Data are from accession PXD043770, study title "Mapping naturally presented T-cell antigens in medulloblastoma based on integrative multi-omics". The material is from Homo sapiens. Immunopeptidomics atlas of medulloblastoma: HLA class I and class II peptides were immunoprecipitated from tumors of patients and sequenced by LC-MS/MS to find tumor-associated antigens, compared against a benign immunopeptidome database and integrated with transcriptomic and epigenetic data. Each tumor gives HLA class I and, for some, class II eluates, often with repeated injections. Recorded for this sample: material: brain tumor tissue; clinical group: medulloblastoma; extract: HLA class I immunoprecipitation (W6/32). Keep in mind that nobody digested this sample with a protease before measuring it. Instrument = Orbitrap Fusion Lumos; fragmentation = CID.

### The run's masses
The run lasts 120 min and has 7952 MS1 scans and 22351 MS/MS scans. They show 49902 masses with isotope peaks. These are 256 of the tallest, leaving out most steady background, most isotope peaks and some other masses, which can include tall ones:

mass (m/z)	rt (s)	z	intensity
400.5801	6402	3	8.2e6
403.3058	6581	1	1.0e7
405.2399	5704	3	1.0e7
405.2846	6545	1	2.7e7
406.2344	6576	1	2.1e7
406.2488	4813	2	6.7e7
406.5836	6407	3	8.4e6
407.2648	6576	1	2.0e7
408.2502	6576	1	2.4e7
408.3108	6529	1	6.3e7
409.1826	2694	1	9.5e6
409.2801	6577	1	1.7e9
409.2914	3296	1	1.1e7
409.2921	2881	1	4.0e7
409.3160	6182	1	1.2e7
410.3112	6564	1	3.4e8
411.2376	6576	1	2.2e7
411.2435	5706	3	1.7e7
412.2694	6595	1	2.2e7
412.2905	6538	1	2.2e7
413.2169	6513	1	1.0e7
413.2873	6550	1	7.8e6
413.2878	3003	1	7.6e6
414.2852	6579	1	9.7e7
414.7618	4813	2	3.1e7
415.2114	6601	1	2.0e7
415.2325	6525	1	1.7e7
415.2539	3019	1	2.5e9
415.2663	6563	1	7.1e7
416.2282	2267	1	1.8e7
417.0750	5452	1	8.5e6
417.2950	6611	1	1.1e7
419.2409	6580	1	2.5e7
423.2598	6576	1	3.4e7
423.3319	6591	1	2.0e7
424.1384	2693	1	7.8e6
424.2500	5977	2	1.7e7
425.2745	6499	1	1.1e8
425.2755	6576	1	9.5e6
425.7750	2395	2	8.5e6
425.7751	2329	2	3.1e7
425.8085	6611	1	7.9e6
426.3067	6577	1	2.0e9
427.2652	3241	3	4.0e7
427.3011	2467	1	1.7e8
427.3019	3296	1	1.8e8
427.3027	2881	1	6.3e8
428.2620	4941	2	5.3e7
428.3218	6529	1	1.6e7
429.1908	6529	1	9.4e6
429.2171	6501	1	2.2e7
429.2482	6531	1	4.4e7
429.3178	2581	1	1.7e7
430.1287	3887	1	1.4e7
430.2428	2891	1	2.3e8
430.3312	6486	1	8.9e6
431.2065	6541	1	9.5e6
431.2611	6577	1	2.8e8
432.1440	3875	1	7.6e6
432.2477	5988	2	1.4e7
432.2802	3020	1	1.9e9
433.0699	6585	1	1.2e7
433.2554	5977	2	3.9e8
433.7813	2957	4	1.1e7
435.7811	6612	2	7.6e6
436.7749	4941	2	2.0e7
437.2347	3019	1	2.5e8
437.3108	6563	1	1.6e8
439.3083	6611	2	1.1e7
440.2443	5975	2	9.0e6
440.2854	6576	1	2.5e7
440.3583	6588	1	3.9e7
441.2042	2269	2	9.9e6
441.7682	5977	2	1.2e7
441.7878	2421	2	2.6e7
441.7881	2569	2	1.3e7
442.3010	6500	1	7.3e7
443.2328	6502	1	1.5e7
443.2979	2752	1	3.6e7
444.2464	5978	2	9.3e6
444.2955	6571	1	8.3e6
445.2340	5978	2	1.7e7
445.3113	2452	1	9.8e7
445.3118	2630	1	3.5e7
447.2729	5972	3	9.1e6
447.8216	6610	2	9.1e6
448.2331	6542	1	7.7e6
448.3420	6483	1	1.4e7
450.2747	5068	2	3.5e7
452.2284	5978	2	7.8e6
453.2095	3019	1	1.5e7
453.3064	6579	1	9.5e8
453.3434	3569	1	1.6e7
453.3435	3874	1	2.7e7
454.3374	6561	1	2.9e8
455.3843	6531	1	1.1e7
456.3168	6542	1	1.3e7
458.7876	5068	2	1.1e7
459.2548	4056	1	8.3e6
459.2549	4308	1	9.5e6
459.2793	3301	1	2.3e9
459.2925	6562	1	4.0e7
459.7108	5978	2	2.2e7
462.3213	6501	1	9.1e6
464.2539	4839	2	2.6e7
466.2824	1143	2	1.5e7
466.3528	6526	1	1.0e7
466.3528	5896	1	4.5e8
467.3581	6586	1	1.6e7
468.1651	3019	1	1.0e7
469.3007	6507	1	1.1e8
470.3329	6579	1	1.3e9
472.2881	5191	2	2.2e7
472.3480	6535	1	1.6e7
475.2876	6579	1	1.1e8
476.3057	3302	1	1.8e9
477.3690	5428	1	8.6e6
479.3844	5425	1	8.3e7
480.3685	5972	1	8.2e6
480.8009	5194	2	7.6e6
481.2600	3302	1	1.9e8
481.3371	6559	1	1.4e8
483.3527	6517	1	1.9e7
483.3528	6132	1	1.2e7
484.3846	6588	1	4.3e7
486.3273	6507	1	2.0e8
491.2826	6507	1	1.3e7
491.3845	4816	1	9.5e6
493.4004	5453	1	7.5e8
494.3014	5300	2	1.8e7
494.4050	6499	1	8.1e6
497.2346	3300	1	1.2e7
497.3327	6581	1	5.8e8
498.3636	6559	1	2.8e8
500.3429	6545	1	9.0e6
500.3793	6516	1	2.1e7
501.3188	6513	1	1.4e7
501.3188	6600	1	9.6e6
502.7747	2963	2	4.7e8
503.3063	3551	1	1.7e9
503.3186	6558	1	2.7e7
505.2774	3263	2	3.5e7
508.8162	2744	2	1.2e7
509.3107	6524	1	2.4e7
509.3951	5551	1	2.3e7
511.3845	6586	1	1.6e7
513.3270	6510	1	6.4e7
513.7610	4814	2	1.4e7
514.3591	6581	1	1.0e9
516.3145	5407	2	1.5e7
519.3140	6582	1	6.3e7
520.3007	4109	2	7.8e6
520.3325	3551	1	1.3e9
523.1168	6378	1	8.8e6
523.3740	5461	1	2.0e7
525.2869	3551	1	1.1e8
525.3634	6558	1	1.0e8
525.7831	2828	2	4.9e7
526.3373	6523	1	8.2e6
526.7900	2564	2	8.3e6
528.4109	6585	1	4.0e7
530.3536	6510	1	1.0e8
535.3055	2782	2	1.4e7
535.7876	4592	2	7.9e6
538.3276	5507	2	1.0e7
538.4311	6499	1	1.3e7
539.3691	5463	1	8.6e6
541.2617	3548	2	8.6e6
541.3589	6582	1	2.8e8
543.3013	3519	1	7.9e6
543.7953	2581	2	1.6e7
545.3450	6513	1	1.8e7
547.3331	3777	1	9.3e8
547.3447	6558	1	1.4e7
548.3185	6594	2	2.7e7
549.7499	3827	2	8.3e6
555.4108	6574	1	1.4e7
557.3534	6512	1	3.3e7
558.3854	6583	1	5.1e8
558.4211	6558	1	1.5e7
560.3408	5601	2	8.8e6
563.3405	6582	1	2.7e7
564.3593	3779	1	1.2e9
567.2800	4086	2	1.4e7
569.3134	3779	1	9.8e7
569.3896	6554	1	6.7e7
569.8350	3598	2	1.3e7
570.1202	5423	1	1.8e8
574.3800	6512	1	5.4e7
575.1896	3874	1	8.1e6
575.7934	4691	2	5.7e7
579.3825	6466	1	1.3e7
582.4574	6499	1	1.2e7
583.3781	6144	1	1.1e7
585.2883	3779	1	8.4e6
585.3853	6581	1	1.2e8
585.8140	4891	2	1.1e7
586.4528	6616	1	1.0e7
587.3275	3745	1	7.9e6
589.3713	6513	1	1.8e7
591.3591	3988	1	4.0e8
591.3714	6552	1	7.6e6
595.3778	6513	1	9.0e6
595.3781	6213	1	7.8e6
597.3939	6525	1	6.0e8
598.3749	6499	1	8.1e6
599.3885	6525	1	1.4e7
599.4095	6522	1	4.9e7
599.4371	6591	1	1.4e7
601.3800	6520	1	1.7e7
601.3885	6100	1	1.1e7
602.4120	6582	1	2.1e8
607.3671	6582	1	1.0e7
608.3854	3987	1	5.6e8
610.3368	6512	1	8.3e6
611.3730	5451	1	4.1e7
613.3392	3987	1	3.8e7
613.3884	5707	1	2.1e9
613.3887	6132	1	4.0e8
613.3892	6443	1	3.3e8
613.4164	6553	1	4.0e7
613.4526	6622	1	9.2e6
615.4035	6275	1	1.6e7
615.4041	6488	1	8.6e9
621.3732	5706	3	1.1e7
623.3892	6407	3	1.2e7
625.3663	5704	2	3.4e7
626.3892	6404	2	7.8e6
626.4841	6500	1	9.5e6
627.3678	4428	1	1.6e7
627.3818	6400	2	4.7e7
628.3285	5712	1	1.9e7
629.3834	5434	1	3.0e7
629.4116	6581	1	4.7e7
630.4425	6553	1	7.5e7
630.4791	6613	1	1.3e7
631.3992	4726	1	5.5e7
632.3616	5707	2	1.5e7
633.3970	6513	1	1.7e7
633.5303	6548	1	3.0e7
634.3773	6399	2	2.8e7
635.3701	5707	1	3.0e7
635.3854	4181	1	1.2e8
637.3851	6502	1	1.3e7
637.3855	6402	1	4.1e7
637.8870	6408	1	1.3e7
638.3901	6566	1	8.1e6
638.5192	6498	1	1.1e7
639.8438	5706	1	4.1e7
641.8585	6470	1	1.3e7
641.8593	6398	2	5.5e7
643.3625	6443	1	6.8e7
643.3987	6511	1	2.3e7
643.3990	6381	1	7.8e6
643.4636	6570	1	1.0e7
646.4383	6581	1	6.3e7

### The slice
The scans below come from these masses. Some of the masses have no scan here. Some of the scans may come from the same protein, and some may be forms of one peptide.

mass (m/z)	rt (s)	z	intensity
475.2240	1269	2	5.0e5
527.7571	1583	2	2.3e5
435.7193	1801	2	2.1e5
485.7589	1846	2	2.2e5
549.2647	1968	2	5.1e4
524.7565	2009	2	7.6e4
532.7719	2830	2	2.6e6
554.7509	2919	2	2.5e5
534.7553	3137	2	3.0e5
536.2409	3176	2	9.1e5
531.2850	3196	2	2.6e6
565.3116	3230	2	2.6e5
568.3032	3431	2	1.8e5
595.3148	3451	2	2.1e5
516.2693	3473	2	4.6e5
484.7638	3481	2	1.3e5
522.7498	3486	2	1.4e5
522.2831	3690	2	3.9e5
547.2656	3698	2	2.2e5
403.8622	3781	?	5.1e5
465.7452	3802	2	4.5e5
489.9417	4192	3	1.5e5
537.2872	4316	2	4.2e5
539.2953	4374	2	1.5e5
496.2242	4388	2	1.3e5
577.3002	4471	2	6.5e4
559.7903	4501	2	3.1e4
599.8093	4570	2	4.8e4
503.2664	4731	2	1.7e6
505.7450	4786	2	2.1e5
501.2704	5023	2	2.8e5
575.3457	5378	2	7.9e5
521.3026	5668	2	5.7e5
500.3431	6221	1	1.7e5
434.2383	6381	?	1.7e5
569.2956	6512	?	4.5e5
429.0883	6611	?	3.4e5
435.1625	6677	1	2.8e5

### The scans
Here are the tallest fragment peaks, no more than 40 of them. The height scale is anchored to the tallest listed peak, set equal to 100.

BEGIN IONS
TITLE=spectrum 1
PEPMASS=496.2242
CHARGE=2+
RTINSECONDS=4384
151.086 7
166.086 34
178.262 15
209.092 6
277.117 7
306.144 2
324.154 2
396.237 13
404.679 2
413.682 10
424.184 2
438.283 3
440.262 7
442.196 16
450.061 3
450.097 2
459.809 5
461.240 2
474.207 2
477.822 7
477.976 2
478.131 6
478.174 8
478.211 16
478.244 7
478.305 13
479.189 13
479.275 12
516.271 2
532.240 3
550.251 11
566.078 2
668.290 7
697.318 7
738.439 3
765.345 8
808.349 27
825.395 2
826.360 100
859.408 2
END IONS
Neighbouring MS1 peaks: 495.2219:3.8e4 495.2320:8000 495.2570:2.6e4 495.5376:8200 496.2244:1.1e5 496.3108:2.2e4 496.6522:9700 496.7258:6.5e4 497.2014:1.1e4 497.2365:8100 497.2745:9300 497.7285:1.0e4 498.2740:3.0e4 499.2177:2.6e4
Rank 1: EPPPEFEF [near certain]
Source protein: Splicing factor 3A subunit 1 (SF3A1, Q15459)
Marked peaks: 166.086 [y1]; 209.092 [b2-H2O]; 277.117 [y2-H2O]; 306.144 [b3-H2O]; 324.154 [b3]; 424.184 [y3-H2O]; 442.196 [y3]; 532.240 [b5-H2O]; 550.251 [b5]; 668.290 [y5]; 697.318 [b6]; 765.345 [y6]; 808.349 [b7-H2O]; 826.360 [b7]

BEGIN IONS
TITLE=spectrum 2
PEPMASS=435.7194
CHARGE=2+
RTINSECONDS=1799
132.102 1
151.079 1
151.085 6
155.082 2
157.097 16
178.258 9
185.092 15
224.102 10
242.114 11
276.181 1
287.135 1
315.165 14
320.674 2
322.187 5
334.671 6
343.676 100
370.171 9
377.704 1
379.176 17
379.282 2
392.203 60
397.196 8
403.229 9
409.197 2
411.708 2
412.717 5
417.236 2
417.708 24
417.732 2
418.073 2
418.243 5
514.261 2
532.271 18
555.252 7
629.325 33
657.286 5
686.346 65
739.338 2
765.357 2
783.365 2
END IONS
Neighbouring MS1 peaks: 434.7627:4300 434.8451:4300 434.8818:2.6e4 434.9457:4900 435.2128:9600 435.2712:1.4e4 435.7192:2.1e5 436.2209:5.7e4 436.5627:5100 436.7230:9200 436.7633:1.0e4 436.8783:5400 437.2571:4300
Rank 1: SPGPERDL [near certain]
Source protein: CAP-Gly domain-containing linker protein 2 (CLIP2, Q9UDT6)
Marked peaks: 132.102 [y1]; 155.082 [int PG]; 157.097 [a2]; 185.092 [b2]; 224.102 [b3-H2O]; 242.114 [b3]; 315.165 [y5²⁺]; 334.671 [y6-H2O²⁺]; 343.676 [y6²⁺]; 370.171 [b7²⁺]; 392.203 [y7²⁺]; 403.229 [y3]; 514.261 [y4-H2O]; 532.271 [y4]; 629.325 [y5]; 686.346 [y6]; 739.338 [b7]

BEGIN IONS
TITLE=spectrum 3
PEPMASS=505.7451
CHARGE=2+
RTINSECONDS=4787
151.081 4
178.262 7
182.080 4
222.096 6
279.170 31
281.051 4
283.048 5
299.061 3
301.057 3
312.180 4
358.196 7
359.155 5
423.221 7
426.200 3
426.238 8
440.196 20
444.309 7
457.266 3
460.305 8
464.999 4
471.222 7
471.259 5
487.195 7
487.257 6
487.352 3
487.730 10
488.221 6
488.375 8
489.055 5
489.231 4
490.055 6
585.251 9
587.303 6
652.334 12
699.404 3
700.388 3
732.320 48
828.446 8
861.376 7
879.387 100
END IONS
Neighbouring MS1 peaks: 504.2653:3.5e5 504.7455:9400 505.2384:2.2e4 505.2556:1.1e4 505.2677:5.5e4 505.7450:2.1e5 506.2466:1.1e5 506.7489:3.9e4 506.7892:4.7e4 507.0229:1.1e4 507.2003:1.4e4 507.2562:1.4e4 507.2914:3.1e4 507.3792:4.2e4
Rank 1: SPSSPEFFL [near certain]
Source protein: Transcription factor MafB (MAFB, Q9Y5Q3)
Marked peaks: 279.170 [y2]; 359.155 [b4]; 426.238 [y3]; 585.251 [b6]; 652.334 [y5]; 732.320 [b7]; 861.376 [b8-H2O]; 879.387 [b8]

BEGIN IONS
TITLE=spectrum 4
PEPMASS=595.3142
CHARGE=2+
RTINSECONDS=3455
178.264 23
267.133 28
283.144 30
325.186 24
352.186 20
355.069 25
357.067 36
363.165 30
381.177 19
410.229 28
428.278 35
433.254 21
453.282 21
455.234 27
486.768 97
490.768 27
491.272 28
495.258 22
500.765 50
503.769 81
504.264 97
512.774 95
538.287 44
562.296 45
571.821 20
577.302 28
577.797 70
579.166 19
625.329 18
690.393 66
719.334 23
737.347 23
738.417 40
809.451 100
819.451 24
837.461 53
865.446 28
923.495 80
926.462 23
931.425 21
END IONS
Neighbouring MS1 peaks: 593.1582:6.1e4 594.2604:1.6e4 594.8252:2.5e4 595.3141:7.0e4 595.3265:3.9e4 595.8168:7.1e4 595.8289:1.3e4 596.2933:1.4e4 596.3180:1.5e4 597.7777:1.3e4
Rank 1: NPLKGDLANTF [near certain]
Source protein: All-trans retinoic acid-induced differentiation factor (ATRAID, Q6UW56)
Marked peaks: 267.133 [y2]; 325.186 [b3]; 363.165 [y3-H2O]; 381.177 [y3]; 453.282 [b4]; 503.769 [b10-H2O²⁺]; 504.264 [b10-NH3²⁺]; 512.774 [b10²⁺]; 538.287 [y10²⁺]; 625.329 [b6]; 719.334 [y7-H2O]; 737.347 [y7]; 738.417 [b7]; 809.451 [b8]; 865.446 [y8]; 923.495 [b9]
Further peaks fit a co-eluting peptide: RYLEKFYGL, 2+, precursor 594.83. Ions: 352.186 [y3]; 433.254 [b3]; 562.296 [b4]; 690.393 [b5]; 837.461 [b6]

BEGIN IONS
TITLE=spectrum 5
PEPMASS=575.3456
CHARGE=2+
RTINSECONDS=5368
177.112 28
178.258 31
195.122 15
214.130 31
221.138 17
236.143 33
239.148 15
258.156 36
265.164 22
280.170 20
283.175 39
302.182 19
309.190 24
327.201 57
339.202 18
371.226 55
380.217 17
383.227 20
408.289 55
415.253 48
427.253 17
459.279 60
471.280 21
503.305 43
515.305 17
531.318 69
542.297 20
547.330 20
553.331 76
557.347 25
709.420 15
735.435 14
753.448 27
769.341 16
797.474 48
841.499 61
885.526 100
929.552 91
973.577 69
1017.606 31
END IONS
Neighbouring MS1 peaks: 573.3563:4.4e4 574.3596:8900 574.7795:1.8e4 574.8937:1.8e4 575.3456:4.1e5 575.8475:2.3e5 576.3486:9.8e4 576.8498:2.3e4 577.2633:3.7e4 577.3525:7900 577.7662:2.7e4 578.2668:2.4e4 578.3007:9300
Rank 1: no reliable match

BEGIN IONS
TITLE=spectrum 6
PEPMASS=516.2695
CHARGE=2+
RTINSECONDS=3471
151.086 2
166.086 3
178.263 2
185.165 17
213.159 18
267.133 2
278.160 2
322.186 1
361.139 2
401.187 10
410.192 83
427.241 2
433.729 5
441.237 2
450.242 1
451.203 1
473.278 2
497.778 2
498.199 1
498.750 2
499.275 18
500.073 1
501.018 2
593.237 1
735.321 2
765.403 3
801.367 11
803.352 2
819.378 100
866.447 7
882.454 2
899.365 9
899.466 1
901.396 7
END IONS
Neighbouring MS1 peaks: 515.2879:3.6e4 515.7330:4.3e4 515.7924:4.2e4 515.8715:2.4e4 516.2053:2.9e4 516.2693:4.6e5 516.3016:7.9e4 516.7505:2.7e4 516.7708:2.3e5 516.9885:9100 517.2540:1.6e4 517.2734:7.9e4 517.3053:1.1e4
Rank 1: VLPGHFNTF [very likely]
Source protein: Acyl-coenzyme A thioesterase MBLAC2 (MBLAC2, Q68D91)
Marked peaks: 166.086 [y1]; 185.165 [a2]; 213.159 [b2]; 267.133 [y2]; 401.187 [y7-H2O²⁺]; 410.192 [y7²⁺]; 433.729 [b8²⁺]; 765.403 [b7]; 801.367 [y7-H2O]; 819.378 [y7]; 866.447 [b8]

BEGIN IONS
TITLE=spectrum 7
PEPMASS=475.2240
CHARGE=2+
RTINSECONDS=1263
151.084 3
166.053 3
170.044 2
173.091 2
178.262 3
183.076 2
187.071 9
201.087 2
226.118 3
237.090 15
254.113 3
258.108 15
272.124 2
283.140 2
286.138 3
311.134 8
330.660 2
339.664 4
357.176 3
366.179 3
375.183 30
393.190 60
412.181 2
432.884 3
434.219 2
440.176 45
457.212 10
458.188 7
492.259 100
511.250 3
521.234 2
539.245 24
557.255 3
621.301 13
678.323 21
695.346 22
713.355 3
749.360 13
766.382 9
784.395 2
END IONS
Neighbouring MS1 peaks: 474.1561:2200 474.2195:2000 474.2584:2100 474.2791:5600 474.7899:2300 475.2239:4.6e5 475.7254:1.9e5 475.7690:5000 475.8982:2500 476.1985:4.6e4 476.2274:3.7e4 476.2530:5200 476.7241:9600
Rank 1: EAQEVRAM(+15.99) [likely]
Marked peaks: 166.053 [y1]; 173.091 [a2]; 183.076 [b2-H2O]; 201.087 [b2]; 237.090 [y2]; 258.108 [int QE]; 311.134 [b3-H2O]; 357.176 [int QEV]; 366.179 [y6-H2O²⁺]; 375.183 [y6²⁺]; 393.190 [y3]; 440.176 [b4-H2O]; 458.188 [b4]; 492.259 [y4]; 539.245 [b5-H2O]; 557.255 [b5]; 621.301 [y5]; 695.346 [b6-H2O]; 713.355 [b6]; 749.360 [y6]; 766.382 [b7-H2O]; 784.395 [b7]

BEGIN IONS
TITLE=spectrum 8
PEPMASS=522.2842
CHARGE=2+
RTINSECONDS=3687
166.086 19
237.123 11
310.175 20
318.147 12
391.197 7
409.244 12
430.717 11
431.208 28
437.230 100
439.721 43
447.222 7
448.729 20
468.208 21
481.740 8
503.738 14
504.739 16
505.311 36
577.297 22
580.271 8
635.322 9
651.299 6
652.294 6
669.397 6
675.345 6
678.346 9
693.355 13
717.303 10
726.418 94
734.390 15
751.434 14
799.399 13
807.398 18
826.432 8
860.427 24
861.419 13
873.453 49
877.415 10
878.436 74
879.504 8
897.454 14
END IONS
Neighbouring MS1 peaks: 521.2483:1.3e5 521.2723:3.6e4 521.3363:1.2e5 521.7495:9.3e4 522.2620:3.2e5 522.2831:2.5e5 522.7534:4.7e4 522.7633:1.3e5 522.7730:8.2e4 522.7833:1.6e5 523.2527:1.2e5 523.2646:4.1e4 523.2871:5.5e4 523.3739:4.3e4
Rank 1: GLM(+15.99)GFIVYK [near certain]
Source protein: ATP synthase F(0) complex subunit j, mitochondrial (ATP5MJ, P56378)
Marked peaks: 310.175 [y2]; 318.147 [b3]; 409.244 [y3]; 437.230 [y7²⁺]; 635.322 [b6]; 669.397 [y5]; 726.418 [y6]; 734.390 [b7]; 873.453 [y7]; 897.454 [b8]
Further peaks fit a co-eluting peptide: EAHLELNAF, 2+, precursor 522.26. Ions: 166.086 [y1]; 237.123 [y2]; 580.271 [b5]; 693.355 [b6]; 807.398 [b7]; 878.436 [b8]

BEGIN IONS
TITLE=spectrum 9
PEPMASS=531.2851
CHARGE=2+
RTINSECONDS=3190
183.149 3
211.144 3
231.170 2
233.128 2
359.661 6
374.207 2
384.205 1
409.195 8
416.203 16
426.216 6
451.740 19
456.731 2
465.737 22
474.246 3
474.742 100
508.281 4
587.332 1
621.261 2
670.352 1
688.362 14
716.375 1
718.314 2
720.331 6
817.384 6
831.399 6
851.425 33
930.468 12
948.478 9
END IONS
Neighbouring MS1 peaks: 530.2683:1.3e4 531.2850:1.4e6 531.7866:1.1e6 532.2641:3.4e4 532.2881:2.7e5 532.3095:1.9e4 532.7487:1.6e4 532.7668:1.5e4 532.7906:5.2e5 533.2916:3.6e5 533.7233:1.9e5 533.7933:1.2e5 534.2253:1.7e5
Rank 1: LPYGREDVL [near certain]
Source protein: Cathepsin S (CTSS, P25774)
Marked peaks: 183.149 [a2]; 211.144 [b2]; 231.170 [y2]; 374.207 [b3]; 416.203 [b7²⁺]; 426.216 [y7²⁺]; 456.731 [b8-H2O²⁺]; 465.737 [b8²⁺]; 474.246 [int PYGR]; 474.742 [y8²⁺]; 587.332 [b5]; 670.352 [y6-H2O]; 688.362 [y6]; 716.375 [b6]; 718.314 [int PYGRED]; 831.399 [b7]; 851.425 [y7]; 930.468 [b8]; 948.478 [y8]

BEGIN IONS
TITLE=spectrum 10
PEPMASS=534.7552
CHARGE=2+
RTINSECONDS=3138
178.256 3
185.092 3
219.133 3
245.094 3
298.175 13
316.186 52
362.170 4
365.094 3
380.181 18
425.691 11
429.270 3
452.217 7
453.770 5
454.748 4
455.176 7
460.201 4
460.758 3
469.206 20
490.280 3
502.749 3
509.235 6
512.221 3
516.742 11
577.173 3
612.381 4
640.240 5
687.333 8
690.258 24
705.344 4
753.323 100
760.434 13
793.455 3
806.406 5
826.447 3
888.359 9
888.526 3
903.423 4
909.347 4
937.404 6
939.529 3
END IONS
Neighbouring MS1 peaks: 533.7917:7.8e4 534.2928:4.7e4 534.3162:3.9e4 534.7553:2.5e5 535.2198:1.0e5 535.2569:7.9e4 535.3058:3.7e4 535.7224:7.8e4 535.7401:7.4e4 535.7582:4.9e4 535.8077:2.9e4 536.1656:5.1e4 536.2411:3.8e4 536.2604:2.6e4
Rank 1: M(+15.99)PHEELPSL [near certain]
Source protein: Ras GTPase-activating-like protein IQGAP2 (IQGAP2, Q13576)
Marked peaks: 185.092 [int PS]; 219.133 [y2]; 245.094 [b2]; 298.175 [y3-H2O]; 316.186 [y3]; 425.691 [b7²⁺]; 429.270 [y4]; 460.201 [b8-H2O²⁺]; 469.206 [b8²⁺]; 509.235 [int HEEL]; 640.240 [b5]; 753.323 [b6]; 806.406 [y7-H2O]; 937.404 [b8]

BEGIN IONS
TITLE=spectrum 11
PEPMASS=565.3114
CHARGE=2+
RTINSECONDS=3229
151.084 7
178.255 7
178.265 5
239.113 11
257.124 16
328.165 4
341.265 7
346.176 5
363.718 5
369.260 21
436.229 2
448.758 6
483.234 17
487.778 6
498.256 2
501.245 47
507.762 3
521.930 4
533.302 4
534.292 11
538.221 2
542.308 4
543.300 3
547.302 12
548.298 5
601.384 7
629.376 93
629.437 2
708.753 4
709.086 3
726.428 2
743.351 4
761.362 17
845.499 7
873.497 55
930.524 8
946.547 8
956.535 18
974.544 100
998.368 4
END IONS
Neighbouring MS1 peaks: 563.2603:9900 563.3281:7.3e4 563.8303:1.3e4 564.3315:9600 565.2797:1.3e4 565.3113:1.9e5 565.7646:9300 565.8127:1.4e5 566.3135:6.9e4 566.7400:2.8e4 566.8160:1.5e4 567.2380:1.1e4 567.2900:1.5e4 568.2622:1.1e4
Rank 1: RVLPYPFTH [near certain]
Source protein: U3 small nucleolar RNA-associated protein 14 homolog A (UTP14A, Q9BVJ6)
Marked peaks: 239.113 [y2-H2O]; 257.124 [y2]; 328.165 [int PFT-H2O]; 341.265 [a3]; 346.176 [int PFT]; 363.718 [b6²⁺]; 369.260 [b3]; 483.234 [y4-H2O]; 487.778 [b8²⁺]; 501.245 [y4]; 601.384 [a5]; 629.376 [b5]; 726.428 [b6]; 743.351 [y6-H2O]; 761.362 [y6]; 845.499 [a7]; 873.497 [b7]; 946.547 [a8]; 956.535 [b8-H2O]; 974.544 [b8]

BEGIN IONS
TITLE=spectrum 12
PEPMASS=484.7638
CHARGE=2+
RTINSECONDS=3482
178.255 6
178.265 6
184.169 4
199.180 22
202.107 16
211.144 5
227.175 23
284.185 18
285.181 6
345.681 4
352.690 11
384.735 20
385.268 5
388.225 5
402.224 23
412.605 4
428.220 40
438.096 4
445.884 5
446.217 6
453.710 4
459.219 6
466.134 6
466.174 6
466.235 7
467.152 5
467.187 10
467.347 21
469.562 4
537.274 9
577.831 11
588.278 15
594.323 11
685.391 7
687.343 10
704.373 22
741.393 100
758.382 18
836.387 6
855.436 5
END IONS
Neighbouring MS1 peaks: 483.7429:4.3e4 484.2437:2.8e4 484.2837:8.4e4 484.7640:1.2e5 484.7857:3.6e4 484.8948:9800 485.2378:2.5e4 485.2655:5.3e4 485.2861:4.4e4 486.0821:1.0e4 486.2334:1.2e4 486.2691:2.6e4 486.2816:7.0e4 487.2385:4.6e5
Rank 1: LPAVGEHVF [near certain]
Source protein: E3 SUMO-protein ligase CBX4 (CBX4, O00257)
Marked peaks: 211.144 [b2]; 352.690 [b7²⁺]; 402.224 [b8²⁺]; 428.220 [y8²⁺]; 588.278 [y5]; 687.343 [y6]; 704.373 [b7]; 758.382 [y7]; 855.436 [y8]

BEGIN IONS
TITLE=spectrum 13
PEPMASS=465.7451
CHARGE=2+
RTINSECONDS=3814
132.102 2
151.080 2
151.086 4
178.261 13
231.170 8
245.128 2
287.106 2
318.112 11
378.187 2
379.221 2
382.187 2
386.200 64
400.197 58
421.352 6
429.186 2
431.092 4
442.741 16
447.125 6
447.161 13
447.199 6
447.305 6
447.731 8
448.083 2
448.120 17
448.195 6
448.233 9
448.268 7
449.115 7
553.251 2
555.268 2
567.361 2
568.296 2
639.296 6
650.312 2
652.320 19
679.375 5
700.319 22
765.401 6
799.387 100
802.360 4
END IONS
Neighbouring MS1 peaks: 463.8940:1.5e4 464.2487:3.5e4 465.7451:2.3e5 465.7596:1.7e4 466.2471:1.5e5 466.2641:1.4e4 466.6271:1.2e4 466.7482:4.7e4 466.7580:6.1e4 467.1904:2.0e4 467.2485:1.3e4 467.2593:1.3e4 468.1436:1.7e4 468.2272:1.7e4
Rank 1: FPHGGGFVL [near certain]
Source protein: Cyclin-dependent kinase 20 (CDK20, Q8IZL9)
Marked peaks: 132.102 [y1]; 231.170 [y2]; 245.128 [b2]; 382.187 [b3]; 400.197 [b8²⁺]; 553.251 [b6]; 700.319 [b7]; 799.387 [b8]

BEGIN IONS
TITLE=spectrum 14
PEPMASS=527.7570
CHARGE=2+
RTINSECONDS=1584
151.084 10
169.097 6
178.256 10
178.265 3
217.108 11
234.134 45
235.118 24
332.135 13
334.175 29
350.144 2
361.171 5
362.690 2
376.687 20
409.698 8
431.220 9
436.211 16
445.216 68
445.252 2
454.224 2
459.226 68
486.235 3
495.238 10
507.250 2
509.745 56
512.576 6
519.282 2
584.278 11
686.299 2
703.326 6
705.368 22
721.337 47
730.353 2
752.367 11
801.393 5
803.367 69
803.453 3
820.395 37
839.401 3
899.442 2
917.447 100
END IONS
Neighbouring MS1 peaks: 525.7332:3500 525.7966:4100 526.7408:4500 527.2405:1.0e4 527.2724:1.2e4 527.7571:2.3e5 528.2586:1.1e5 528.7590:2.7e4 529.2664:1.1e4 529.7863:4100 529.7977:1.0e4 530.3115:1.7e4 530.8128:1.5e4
Rank 1: HPDRSQPAF [near certain]
Source protein: Cyclic AMP-dependent transcription factor ATF-6 beta (ATF6B, Q99941)
Marked peaks: 169.097 [int PA]; 217.108 [b2-H2O]; 235.118 [b2]; 332.135 [b3-H2O]; 334.175 [y3]; 350.144 [b3]; 361.171 [b6²⁺]; 409.698 [b7²⁺]; 436.211 [b8-H2O²⁺]; 445.216 [b8²⁺]; 459.226 [y8²⁺]; 584.278 [int PDRSQ]; 703.326 [b6-H2O]; 705.368 [y6]; 721.337 [b6]; 803.367 [y7-NH3]; 820.395 [y7]; 899.442 [y8-H2O]; 917.447 [y8]

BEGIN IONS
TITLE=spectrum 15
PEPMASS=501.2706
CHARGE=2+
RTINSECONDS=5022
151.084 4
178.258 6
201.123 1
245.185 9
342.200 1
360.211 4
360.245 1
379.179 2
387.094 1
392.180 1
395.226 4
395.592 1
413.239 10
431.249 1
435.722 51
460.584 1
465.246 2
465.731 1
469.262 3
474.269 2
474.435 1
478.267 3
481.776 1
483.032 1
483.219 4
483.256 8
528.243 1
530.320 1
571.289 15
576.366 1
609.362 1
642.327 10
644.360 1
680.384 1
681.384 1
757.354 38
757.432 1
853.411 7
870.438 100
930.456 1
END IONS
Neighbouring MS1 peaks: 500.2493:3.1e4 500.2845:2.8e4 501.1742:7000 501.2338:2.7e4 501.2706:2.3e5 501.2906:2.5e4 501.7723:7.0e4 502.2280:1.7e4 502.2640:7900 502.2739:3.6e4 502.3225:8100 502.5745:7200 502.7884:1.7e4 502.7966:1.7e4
Rank 1: M(+15.99)PLNVADLI [near certain]
Source protein: Eukaryotic initiation factor 4A-I (EIF4A1, P60842)
Marked peaks: 245.185 [y2]; 342.200 [y3-H2O]; 360.211 [y3]; 413.239 [y4-H2O]; 431.249 [y4]; 530.320 [y5]; 571.289 [b5]; 642.327 [b6]; 644.360 [y6]; 757.354 [b7]; 853.411 [b8-NH3]; 870.438 [b8]

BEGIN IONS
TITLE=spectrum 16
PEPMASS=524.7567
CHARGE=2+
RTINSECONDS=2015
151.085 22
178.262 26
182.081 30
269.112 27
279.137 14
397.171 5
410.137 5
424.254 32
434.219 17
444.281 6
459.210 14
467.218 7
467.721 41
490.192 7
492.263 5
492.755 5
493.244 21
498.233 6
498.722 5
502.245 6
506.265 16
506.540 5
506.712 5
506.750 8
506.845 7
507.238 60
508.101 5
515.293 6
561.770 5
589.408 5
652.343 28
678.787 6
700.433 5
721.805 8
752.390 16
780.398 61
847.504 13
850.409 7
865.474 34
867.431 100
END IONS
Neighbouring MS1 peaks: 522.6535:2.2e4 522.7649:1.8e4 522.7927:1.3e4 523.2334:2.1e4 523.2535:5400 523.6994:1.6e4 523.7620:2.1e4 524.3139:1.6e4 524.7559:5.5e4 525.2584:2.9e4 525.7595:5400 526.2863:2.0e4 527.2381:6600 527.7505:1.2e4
Rank 1: IPQGQQQSY [likely]
Source protein: Transcriptional regulator QRICH1 (QRICH1, Q2TAL8), if the peptide is right
Marked peaks: 182.081 [y1]; 269.112 [y2]; 397.171 [y3]; 652.343 [b6]; 780.398 [b7]; 850.409 [b8-NH3]; 867.431 [b8]

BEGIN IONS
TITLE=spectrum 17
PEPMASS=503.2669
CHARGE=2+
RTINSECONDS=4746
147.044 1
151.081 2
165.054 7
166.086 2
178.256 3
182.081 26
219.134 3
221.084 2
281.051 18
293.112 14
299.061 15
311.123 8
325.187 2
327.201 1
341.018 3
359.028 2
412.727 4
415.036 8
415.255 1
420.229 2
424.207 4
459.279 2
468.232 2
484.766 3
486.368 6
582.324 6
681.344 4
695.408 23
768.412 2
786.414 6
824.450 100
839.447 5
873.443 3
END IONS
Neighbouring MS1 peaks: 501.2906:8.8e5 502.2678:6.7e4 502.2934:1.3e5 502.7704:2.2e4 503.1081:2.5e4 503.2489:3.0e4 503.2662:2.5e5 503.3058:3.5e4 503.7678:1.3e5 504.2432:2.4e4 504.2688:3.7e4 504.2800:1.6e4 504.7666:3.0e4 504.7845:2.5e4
Rank 1: NPISGLLEY [near certain]
Source protein: Double-stranded RNA-specific adenosine deaminase (ADAR, P55265)
Marked peaks: 182.081 [y1]; 293.112 [y2-H2O]; 311.123 [y2]; 325.187 [b3]; 424.207 [y3]; 582.324 [b6]; 681.344 [y6]; 695.408 [b7]; 824.450 [b8]

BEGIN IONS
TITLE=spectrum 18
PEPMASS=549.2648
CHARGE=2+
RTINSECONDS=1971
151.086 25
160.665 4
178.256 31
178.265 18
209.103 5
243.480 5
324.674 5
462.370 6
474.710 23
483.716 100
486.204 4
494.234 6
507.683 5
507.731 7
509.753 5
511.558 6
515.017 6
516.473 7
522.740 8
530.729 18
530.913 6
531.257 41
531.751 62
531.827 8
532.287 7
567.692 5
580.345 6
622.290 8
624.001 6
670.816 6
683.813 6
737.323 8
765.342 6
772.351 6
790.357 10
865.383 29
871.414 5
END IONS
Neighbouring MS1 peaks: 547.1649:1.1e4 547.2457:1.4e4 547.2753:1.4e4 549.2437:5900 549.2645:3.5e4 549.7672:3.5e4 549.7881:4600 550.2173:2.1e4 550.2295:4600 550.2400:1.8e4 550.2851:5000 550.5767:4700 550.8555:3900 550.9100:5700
Rank 1: HAVGEGADQTL [near certain]
Source protein: Unconventional myosin-Ie (MYO1E, Q12965)
Marked peaks: 209.103 [b2]; 474.710 [b10-H2O²⁺]; 483.716 [b10²⁺]; 494.234 [b5]; 622.290 [b7]; 737.323 [b8]; 772.351 [y8-H2O]; 790.357 [y8]; 865.383 [b9]; 871.414 [y9-H2O]

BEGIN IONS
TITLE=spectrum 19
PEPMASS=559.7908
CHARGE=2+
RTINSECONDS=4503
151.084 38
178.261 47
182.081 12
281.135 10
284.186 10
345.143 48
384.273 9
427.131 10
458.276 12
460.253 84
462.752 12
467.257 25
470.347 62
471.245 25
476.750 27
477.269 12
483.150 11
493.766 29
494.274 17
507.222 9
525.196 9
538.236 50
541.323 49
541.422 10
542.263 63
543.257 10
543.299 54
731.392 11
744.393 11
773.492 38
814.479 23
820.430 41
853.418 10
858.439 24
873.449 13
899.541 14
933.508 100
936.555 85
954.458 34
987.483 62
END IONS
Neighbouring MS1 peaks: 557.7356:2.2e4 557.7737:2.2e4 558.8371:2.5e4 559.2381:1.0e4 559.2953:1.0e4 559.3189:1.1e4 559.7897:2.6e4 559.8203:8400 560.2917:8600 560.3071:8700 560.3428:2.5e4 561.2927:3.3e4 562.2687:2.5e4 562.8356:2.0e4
Rank 1: (-17.03)-QYIDKLNEL [very likely]
Source protein: Girdin (CCDC88A, Q3V6T2)
Marked peaks: 471.245 [y4-NH3]; 731.392 [y6]; 744.393 [b6]; 858.439 [b7]; 987.483 [b8]
Further peaks fit a co-eluting peptide: AILSKFLYY, 2+, precursor 559.32. Ions: 182.081 [y1]; 345.143 [y2]; 773.492 [b7]; 820.430 [y6]; 933.508 [y7]; 936.555 [b8]

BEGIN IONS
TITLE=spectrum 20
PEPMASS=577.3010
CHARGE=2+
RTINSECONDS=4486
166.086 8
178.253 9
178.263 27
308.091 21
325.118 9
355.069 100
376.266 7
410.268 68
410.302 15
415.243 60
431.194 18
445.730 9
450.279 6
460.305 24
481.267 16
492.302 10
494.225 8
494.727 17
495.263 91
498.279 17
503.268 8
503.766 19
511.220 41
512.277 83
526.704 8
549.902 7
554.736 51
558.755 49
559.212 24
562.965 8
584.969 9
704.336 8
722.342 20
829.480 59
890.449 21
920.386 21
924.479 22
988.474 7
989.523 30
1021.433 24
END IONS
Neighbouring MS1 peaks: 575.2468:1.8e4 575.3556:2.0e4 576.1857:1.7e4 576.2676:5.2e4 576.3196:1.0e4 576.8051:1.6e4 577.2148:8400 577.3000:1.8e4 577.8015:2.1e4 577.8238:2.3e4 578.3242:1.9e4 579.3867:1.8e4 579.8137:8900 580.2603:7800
Rank 1: none found

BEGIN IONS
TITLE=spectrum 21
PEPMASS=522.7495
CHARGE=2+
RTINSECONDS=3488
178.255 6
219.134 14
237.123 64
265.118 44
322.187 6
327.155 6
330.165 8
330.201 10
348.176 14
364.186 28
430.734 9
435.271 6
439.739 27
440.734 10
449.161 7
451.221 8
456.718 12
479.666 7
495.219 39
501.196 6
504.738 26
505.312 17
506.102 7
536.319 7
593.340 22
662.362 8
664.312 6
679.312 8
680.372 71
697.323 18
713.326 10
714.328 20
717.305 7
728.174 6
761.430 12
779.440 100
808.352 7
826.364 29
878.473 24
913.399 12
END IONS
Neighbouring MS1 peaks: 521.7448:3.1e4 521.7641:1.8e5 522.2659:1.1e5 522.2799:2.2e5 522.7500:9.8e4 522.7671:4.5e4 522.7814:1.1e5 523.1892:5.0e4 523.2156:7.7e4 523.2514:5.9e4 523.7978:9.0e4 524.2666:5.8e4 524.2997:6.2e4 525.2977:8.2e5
Rank 1: VYM(+15.99)SSIESL [very likely]
Source protein: Protein NOXP20 (FAM114A1, Q8IWE2)
Marked peaks: 219.134 [y2]; 330.165 [y3-H2O]; 348.176 [y3]; 679.312 [b6-H2O]; 697.323 [b6]; 808.352 [b7-H2O]; 826.364 [b7]; 913.399 [b8]
Further peaks fit a co-eluting peptide: TYVSGTLRF, 2+, precursor 522.28. Ions: 265.118 [b2]; 322.187 [y2]; 364.186 [b3]; 435.271 [y3]; 451.221 [b4]; 536.319 [y4]; 593.340 [y5]; 680.372 [y6]; 779.440 [y7]; 878.473 [b8]

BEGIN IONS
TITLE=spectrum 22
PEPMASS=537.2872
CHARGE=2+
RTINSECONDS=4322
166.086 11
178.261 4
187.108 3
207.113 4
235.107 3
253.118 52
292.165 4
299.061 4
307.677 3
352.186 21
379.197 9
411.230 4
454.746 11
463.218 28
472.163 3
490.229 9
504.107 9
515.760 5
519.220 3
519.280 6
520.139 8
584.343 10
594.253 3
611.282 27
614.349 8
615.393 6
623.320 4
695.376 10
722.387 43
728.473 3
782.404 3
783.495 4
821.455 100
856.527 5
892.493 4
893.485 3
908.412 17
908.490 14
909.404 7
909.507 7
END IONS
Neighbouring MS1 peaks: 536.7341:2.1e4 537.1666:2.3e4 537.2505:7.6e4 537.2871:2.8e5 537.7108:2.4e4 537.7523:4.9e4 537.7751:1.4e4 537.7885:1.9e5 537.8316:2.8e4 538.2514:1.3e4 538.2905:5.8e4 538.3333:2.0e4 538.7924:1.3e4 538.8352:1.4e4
Rank 1: KYSPFVVSF [near certain]
Source protein: Inositol-trisphosphate 3-kinase C (ITPKC, Q96DU7)
Marked peaks: 166.086 [y1]; 187.108 [int VS]; 235.107 [y2-H2O]; 253.118 [y2]; 292.165 [b2]; 352.186 [y3]; 379.197 [b3]; 411.230 [b7²⁺]; 454.746 [b8²⁺]; 623.320 [b5]; 695.376 [y6]; 722.387 [b6]; 782.404 [y7]; 821.455 [b7]; 908.490 [b8]

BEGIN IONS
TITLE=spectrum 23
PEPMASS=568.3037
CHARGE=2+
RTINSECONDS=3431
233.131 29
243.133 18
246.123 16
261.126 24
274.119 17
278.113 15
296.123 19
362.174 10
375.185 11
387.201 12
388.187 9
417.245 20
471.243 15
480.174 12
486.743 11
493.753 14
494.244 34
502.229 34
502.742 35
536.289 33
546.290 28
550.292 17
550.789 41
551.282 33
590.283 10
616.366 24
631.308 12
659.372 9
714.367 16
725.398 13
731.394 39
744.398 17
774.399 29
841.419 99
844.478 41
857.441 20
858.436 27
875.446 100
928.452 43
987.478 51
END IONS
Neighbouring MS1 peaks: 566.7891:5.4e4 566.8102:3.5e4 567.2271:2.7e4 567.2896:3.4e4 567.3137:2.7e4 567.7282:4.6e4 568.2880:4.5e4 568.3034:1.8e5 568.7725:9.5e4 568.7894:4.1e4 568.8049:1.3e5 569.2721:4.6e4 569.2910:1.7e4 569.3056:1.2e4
Rank 1: QYIDKLNEL [near certain]
Source protein: Girdin (CCDC88A, Q3V6T2)
Marked peaks: 243.133 [y2-H2O]; 274.119 [b2-H2O]; 375.185 [y3]; 387.201 [b3-H2O]; 388.187 [b3-NH3]; 471.243 [y4-NH3]; 493.753 [b8-H2O²⁺]; 494.244 [b8-NH3²⁺]; 502.229 [b4-H2O]; 616.366 [y5]; 631.308 [b5-NH3]; 714.367 [y6-NH3]; 731.394 [y6]; 744.398 [b6-NH3]; 844.478 [y7]; 858.436 [b7-NH3]; 987.478 [b8-NH3]
Further peaks fit a co-eluting peptide: M(+15.99)ITDLEERL, 2+, precursor 568.29. Ions: 261.126 [b2]; 362.174 [b3]; 417.245 [y3]; 546.290 [y4]; 590.283 [b5]; 659.372 [y5]; 774.399 [y6]; 875.446 [y7]

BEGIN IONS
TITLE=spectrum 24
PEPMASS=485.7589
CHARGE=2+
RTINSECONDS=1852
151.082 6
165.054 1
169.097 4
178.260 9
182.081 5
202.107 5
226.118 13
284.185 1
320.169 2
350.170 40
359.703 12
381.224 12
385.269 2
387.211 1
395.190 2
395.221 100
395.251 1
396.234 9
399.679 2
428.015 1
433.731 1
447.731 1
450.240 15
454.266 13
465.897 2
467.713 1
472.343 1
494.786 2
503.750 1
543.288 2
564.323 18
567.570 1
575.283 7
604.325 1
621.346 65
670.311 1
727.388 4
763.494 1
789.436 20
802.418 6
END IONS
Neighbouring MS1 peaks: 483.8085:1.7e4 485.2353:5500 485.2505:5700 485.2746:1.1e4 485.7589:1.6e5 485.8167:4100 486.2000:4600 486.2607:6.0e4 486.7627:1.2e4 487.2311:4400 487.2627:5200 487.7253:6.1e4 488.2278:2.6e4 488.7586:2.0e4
Rank 1: APARPQPAY [near certain]
Source protein: Adenylate cyclase type 6 (ADCY6, O43306)
Marked peaks: 169.097 [b2]; 182.081 [y1]; 226.118 [int PQ]; 350.170 [y3]; 359.703 [b7²⁺]; 395.221 [b8²⁺]; 396.234 [b4]; 450.240 [y8²⁺]; 575.283 [y5]; 604.325 [b6-NH3]; 621.346 [b6]; 789.436 [b8]; 802.418 [y7]

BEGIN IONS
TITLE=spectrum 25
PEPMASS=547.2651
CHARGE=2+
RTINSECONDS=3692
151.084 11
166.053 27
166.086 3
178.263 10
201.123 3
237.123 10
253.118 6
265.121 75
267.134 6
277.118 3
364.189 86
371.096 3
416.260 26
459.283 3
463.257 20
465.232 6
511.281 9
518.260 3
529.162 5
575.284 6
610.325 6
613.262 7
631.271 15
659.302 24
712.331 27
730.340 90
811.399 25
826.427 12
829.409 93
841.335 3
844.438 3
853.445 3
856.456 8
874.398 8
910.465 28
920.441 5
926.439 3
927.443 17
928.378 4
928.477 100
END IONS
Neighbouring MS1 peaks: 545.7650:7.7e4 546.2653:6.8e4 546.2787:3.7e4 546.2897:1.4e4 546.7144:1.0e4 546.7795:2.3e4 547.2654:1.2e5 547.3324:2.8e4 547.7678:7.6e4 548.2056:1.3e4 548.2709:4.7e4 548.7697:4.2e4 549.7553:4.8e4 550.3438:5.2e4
Rank 1: EPEQFVVVM(+15.99) [near certain]
Source protein: Protein diaphanous homolog 3 (DIAPH3, Q9NSV4)
Marked peaks: 166.053 [y1]; 201.123 [y2-CH4SO]; 265.121 [y2]; 364.189 [y3]; 463.257 [y4]; 610.325 [y5]; 613.262 [b5-H2O]; 631.271 [b5]; 712.331 [b6-H2O]; 730.340 [b6]; 811.399 [b7-H2O]; 829.409 [b7]; 910.465 [b8-H2O]; 928.477 [b8]

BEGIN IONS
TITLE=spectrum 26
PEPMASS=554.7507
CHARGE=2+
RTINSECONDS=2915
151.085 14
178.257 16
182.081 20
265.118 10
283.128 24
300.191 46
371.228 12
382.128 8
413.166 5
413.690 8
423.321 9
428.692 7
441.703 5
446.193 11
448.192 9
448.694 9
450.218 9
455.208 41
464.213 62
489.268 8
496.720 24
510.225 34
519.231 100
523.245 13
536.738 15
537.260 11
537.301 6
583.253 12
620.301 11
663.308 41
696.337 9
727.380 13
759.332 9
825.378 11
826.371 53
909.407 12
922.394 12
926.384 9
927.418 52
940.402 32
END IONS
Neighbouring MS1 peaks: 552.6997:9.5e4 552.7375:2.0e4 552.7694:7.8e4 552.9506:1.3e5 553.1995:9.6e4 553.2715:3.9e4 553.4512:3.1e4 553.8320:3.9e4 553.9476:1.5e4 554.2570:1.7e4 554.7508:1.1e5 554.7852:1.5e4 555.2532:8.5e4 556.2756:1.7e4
Rank 1: APDELHYTY [near certain]
Source protein: Dolichyl-diphosphooligosaccharide--protein glycosyltransferase subunit 1 (RPN1, P04843)
Marked peaks: 151.085 [b2-H2O]; 182.081 [y1]; 265.118 [y2-H2O]; 283.128 [y2]; 413.166 [b4]; 413.690 [b7²⁺]; 446.193 [y3]; 455.208 [b8-H2O²⁺]; 464.213 [b8²⁺]; 510.225 [y8-H2O²⁺]; 519.231 [y8²⁺]; 583.253 [y4]; 663.308 [b6]; 696.337 [y5]; 825.378 [y6]; 826.371 [b7]; 909.407 [b8-H2O]; 922.394 [y7-H2O]; 927.418 [b8]; 940.402 [y7]

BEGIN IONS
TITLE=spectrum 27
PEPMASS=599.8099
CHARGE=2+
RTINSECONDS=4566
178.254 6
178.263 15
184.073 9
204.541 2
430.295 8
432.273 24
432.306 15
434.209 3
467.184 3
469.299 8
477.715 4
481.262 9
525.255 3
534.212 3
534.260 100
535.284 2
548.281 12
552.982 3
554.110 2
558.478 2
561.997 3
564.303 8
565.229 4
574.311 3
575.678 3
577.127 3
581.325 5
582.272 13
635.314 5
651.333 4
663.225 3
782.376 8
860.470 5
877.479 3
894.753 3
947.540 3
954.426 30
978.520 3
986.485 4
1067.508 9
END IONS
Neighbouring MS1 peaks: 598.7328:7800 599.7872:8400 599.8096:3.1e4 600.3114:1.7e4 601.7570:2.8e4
Rank 1: HPVDVSFGDLL [near certain]
Source protein: Peptidyl-glycine alpha-amidating monooxygenase (PAM, P19021)
Marked peaks: 477.715 [b9²⁺]; 525.255 [b10-H2O²⁺]; 534.260 [b10²⁺]; 548.281 [b5]; 564.303 [y5]; 635.314 [b6]; 651.333 [y6]; 782.376 [b7]; 954.426 [b9]; 1067.508 [b10]

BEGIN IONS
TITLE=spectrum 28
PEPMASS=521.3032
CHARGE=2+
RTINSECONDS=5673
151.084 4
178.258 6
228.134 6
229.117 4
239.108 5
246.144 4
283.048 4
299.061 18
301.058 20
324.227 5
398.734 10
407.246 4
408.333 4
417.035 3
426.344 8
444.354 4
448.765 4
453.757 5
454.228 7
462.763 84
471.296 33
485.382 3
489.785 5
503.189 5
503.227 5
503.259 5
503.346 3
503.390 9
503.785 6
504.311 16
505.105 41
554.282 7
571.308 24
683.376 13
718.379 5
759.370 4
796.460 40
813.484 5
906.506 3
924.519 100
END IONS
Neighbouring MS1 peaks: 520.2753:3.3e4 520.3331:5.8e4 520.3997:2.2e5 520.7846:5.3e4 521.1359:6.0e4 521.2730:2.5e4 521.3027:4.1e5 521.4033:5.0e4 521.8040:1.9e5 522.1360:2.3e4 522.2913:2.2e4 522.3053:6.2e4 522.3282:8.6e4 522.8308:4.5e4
Rank 1: LPIFPDLQV [near certain]
Source protein: Cyclic AMP-dependent transcription factor ATF-6 beta (ATF6B, Q99941)
Marked peaks: 228.134 [y2-H2O]; 229.117 [y2-NH3]; 246.144 [y2]; 324.227 [b3]; 454.228 [int PDLQ]; 471.296 [b4]; 554.282 [y5-NH3]; 571.308 [y5]; 683.376 [b6]; 718.379 [y6]; 796.460 [b7]; 906.506 [b8-H2O]; 924.519 [b8]

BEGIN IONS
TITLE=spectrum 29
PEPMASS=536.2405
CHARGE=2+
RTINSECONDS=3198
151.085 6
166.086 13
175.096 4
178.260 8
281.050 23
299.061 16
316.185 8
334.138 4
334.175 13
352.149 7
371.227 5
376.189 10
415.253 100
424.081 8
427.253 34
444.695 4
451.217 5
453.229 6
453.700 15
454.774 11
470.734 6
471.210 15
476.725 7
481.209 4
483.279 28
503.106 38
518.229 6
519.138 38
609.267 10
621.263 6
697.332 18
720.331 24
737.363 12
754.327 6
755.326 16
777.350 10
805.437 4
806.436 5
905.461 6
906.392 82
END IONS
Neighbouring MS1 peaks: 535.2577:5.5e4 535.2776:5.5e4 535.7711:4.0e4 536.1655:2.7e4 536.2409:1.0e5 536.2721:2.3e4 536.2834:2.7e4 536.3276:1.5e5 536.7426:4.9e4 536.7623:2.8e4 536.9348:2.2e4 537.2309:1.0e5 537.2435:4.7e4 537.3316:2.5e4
Rank 1: RFDSDVGEF [near certain]
Source protein: HLA class II histocompatibility antigen, DP beta 1 chain (HLA-DPB1, P04440) (or a close relative)
Marked peaks: 166.086 [y1]; 334.138 [y3-H2O]; 352.149 [y3]; 444.695 [b8-H2O²⁺]; 451.217 [y4]; 453.700 [b8²⁺]; 621.263 [b5]; 720.331 [b6]; 777.350 [b7]; 906.392 [b8]
Further peaks fit a co-eluting peptide: KYGIQM(+15.99)PAF, 2+, precursor 535.77. Ions: 334.175 [y3]; 481.209 [y4]; 609.267 [y5]; 737.363 [b6]

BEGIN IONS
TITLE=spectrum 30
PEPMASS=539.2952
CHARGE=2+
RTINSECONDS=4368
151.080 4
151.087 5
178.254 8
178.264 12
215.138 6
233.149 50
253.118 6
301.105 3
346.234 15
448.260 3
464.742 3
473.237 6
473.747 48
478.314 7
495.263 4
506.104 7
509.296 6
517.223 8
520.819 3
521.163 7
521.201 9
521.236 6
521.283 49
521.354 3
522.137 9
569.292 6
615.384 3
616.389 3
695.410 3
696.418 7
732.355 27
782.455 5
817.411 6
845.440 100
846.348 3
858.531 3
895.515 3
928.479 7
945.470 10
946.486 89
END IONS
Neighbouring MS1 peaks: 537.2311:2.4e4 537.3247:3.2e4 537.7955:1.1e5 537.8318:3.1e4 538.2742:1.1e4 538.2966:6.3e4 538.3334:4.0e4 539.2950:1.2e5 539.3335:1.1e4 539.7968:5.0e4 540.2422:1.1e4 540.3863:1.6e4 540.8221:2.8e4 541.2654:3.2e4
Rank 1: IPEQTYITL [toss-up]; else PKDLDYLTI [toss-up]
Source protein: Centrosomal protein of 170 kDa (CEP170, Q5SW79), if the peptide is right
Marked peaks for the first candidate: 215.138 [y2-H2O]; 233.149 [y2]; 346.234 [y3]; 509.296 [y4]; 569.292 [b5]; 732.355 [b6]; 845.440 [b7]; 928.479 [b8-H2O]; 946.486 [b8]

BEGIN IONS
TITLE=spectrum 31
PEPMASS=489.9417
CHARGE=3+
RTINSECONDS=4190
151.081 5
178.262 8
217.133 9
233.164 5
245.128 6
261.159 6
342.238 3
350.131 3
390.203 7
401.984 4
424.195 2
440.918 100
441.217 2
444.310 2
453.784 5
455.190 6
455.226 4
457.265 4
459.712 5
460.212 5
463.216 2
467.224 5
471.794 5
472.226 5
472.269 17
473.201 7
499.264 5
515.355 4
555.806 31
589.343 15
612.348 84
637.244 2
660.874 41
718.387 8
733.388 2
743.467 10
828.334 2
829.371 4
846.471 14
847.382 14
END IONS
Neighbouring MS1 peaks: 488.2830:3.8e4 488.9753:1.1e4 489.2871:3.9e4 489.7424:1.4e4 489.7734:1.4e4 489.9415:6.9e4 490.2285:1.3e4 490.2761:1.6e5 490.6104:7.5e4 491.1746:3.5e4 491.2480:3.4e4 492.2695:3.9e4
Rank 1: FPIIRDQIFRY [very likely]
Source protein: F-box only protein 3 (FBXO3, Q9UK99)
Marked peaks: 217.133 [a2]; 245.128 [b2]; 440.918 [y10³⁺]; 499.264 [y7²⁺]; 555.806 [y8²⁺]; 612.348 [y9²⁺]; 660.874 [y10²⁺]

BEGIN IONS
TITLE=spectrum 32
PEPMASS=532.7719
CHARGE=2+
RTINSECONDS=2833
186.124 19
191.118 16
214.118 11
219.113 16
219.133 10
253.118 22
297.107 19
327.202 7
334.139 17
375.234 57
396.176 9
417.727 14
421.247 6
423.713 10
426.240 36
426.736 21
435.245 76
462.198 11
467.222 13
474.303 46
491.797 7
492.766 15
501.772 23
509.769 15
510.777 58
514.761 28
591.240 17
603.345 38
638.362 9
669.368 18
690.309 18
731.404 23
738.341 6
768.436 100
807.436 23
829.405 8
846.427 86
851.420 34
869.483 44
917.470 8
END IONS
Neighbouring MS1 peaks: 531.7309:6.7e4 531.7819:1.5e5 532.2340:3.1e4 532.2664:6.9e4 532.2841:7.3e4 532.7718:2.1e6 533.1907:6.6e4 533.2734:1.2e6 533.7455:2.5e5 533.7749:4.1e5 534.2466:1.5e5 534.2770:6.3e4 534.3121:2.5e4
Rank 1: FADQEVRSL [near certain]
Source protein: Phosphatidylinositol 4-phosphate 3-kinase C2 domain-containing subunit alpha (PIK3C2A, O00443)
Marked peaks: 191.118 [a2]; 219.113 [b2]; 219.133 [y2]; 334.139 [b3]; 375.234 [y3]; 423.713 [b7²⁺]; 462.198 [b4]; 467.222 [b8²⁺]; 474.303 [y4]; 591.240 [b5]; 603.345 [y5]; 690.309 [b6]; 731.404 [y6]; 829.405 [y7-NH3]; 917.470 [y8]

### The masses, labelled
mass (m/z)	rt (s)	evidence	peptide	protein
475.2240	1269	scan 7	EAQEVRAM(+15.99) (uncertain)	-
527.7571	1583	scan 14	HPDRSQPAF	ATF6B
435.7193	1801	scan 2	SPGPERDL	CLIP2
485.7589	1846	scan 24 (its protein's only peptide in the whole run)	APARPQPAY	ADCY6 (rests on one peptide)
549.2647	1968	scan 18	HAVGEGADQTL	MYO1E
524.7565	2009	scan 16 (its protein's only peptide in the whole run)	IPQGQQQSY (uncertain)	QRICH1, if the peptide is right (rests on one peptide)
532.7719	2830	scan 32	FADQEVRSL	PIK3C2A
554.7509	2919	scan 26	APDELHYTY	RPN1
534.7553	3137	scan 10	M(+15.99)PHEELPSL	IQGAP2
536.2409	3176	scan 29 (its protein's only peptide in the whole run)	RFDSDVGEF	HLA-DPB1 (or a close relative) (rests on one peptide)
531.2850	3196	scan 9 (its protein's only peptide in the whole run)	LPYGREDVL	CTSS (rests on one peptide)
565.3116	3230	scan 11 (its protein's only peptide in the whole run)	RVLPYPFTH	UTP14A (rests on one peptide)
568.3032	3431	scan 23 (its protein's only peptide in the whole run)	QYIDKLNEL	CCDC88A (rests on one peptide)
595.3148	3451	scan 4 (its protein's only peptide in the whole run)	NPLKGDLANTF	ATRAID (rests on one peptide)
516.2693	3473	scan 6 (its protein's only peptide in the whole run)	VLPGHFNTF	MBLAC2 (rests on one peptide)
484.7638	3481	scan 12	LPAVGEHVF	CBX4
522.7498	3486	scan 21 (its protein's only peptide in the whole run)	VYM(+15.99)SSIESL	FAM114A1 (rests on one peptide)
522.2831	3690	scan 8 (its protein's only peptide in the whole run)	GLM(+15.99)GFIVYK	ATP5MJ (rests on one peptide)
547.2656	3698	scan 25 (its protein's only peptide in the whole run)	EPEQFVVVM(+15.99)	DIAPH3 (rests on one peptide)
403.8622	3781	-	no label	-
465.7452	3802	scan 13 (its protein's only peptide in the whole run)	FPHGGGFVL	CDK20 (rests on one peptide)
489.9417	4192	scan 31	FPIIRDQIFRY	FBXO3
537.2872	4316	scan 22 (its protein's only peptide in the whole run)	KYSPFVVSF	ITPKC (rests on one peptide)
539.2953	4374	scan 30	IPEQTYITL (uncertain)	CEP170, if the peptide is right
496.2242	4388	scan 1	EPPPEFEF	SF3A1
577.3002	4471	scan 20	no label	-
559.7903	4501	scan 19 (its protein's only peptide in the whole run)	(-17.03)-QYIDKLNEL	CCDC88A (rests on one peptide)
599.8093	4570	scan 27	HPVDVSFGDLL	PAM
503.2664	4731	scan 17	NPISGLLEY	ADAR
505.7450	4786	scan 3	SPSSPEFFL	MAFB
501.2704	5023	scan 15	M(+15.99)PLNVADLI	EIF4A1
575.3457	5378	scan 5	no label	-
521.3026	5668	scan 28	LPIFPDLQV	ATF6B
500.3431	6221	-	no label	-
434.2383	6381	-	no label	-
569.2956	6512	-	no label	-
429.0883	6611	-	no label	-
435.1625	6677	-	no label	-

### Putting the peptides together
- Scans 14 and 28: 2 peptides of Cyclic AMP-dependent transcription factor ATF-6 beta (ATF6B, Q99941). These scans cover residues 79-87 and 573-581 of its 703 residues.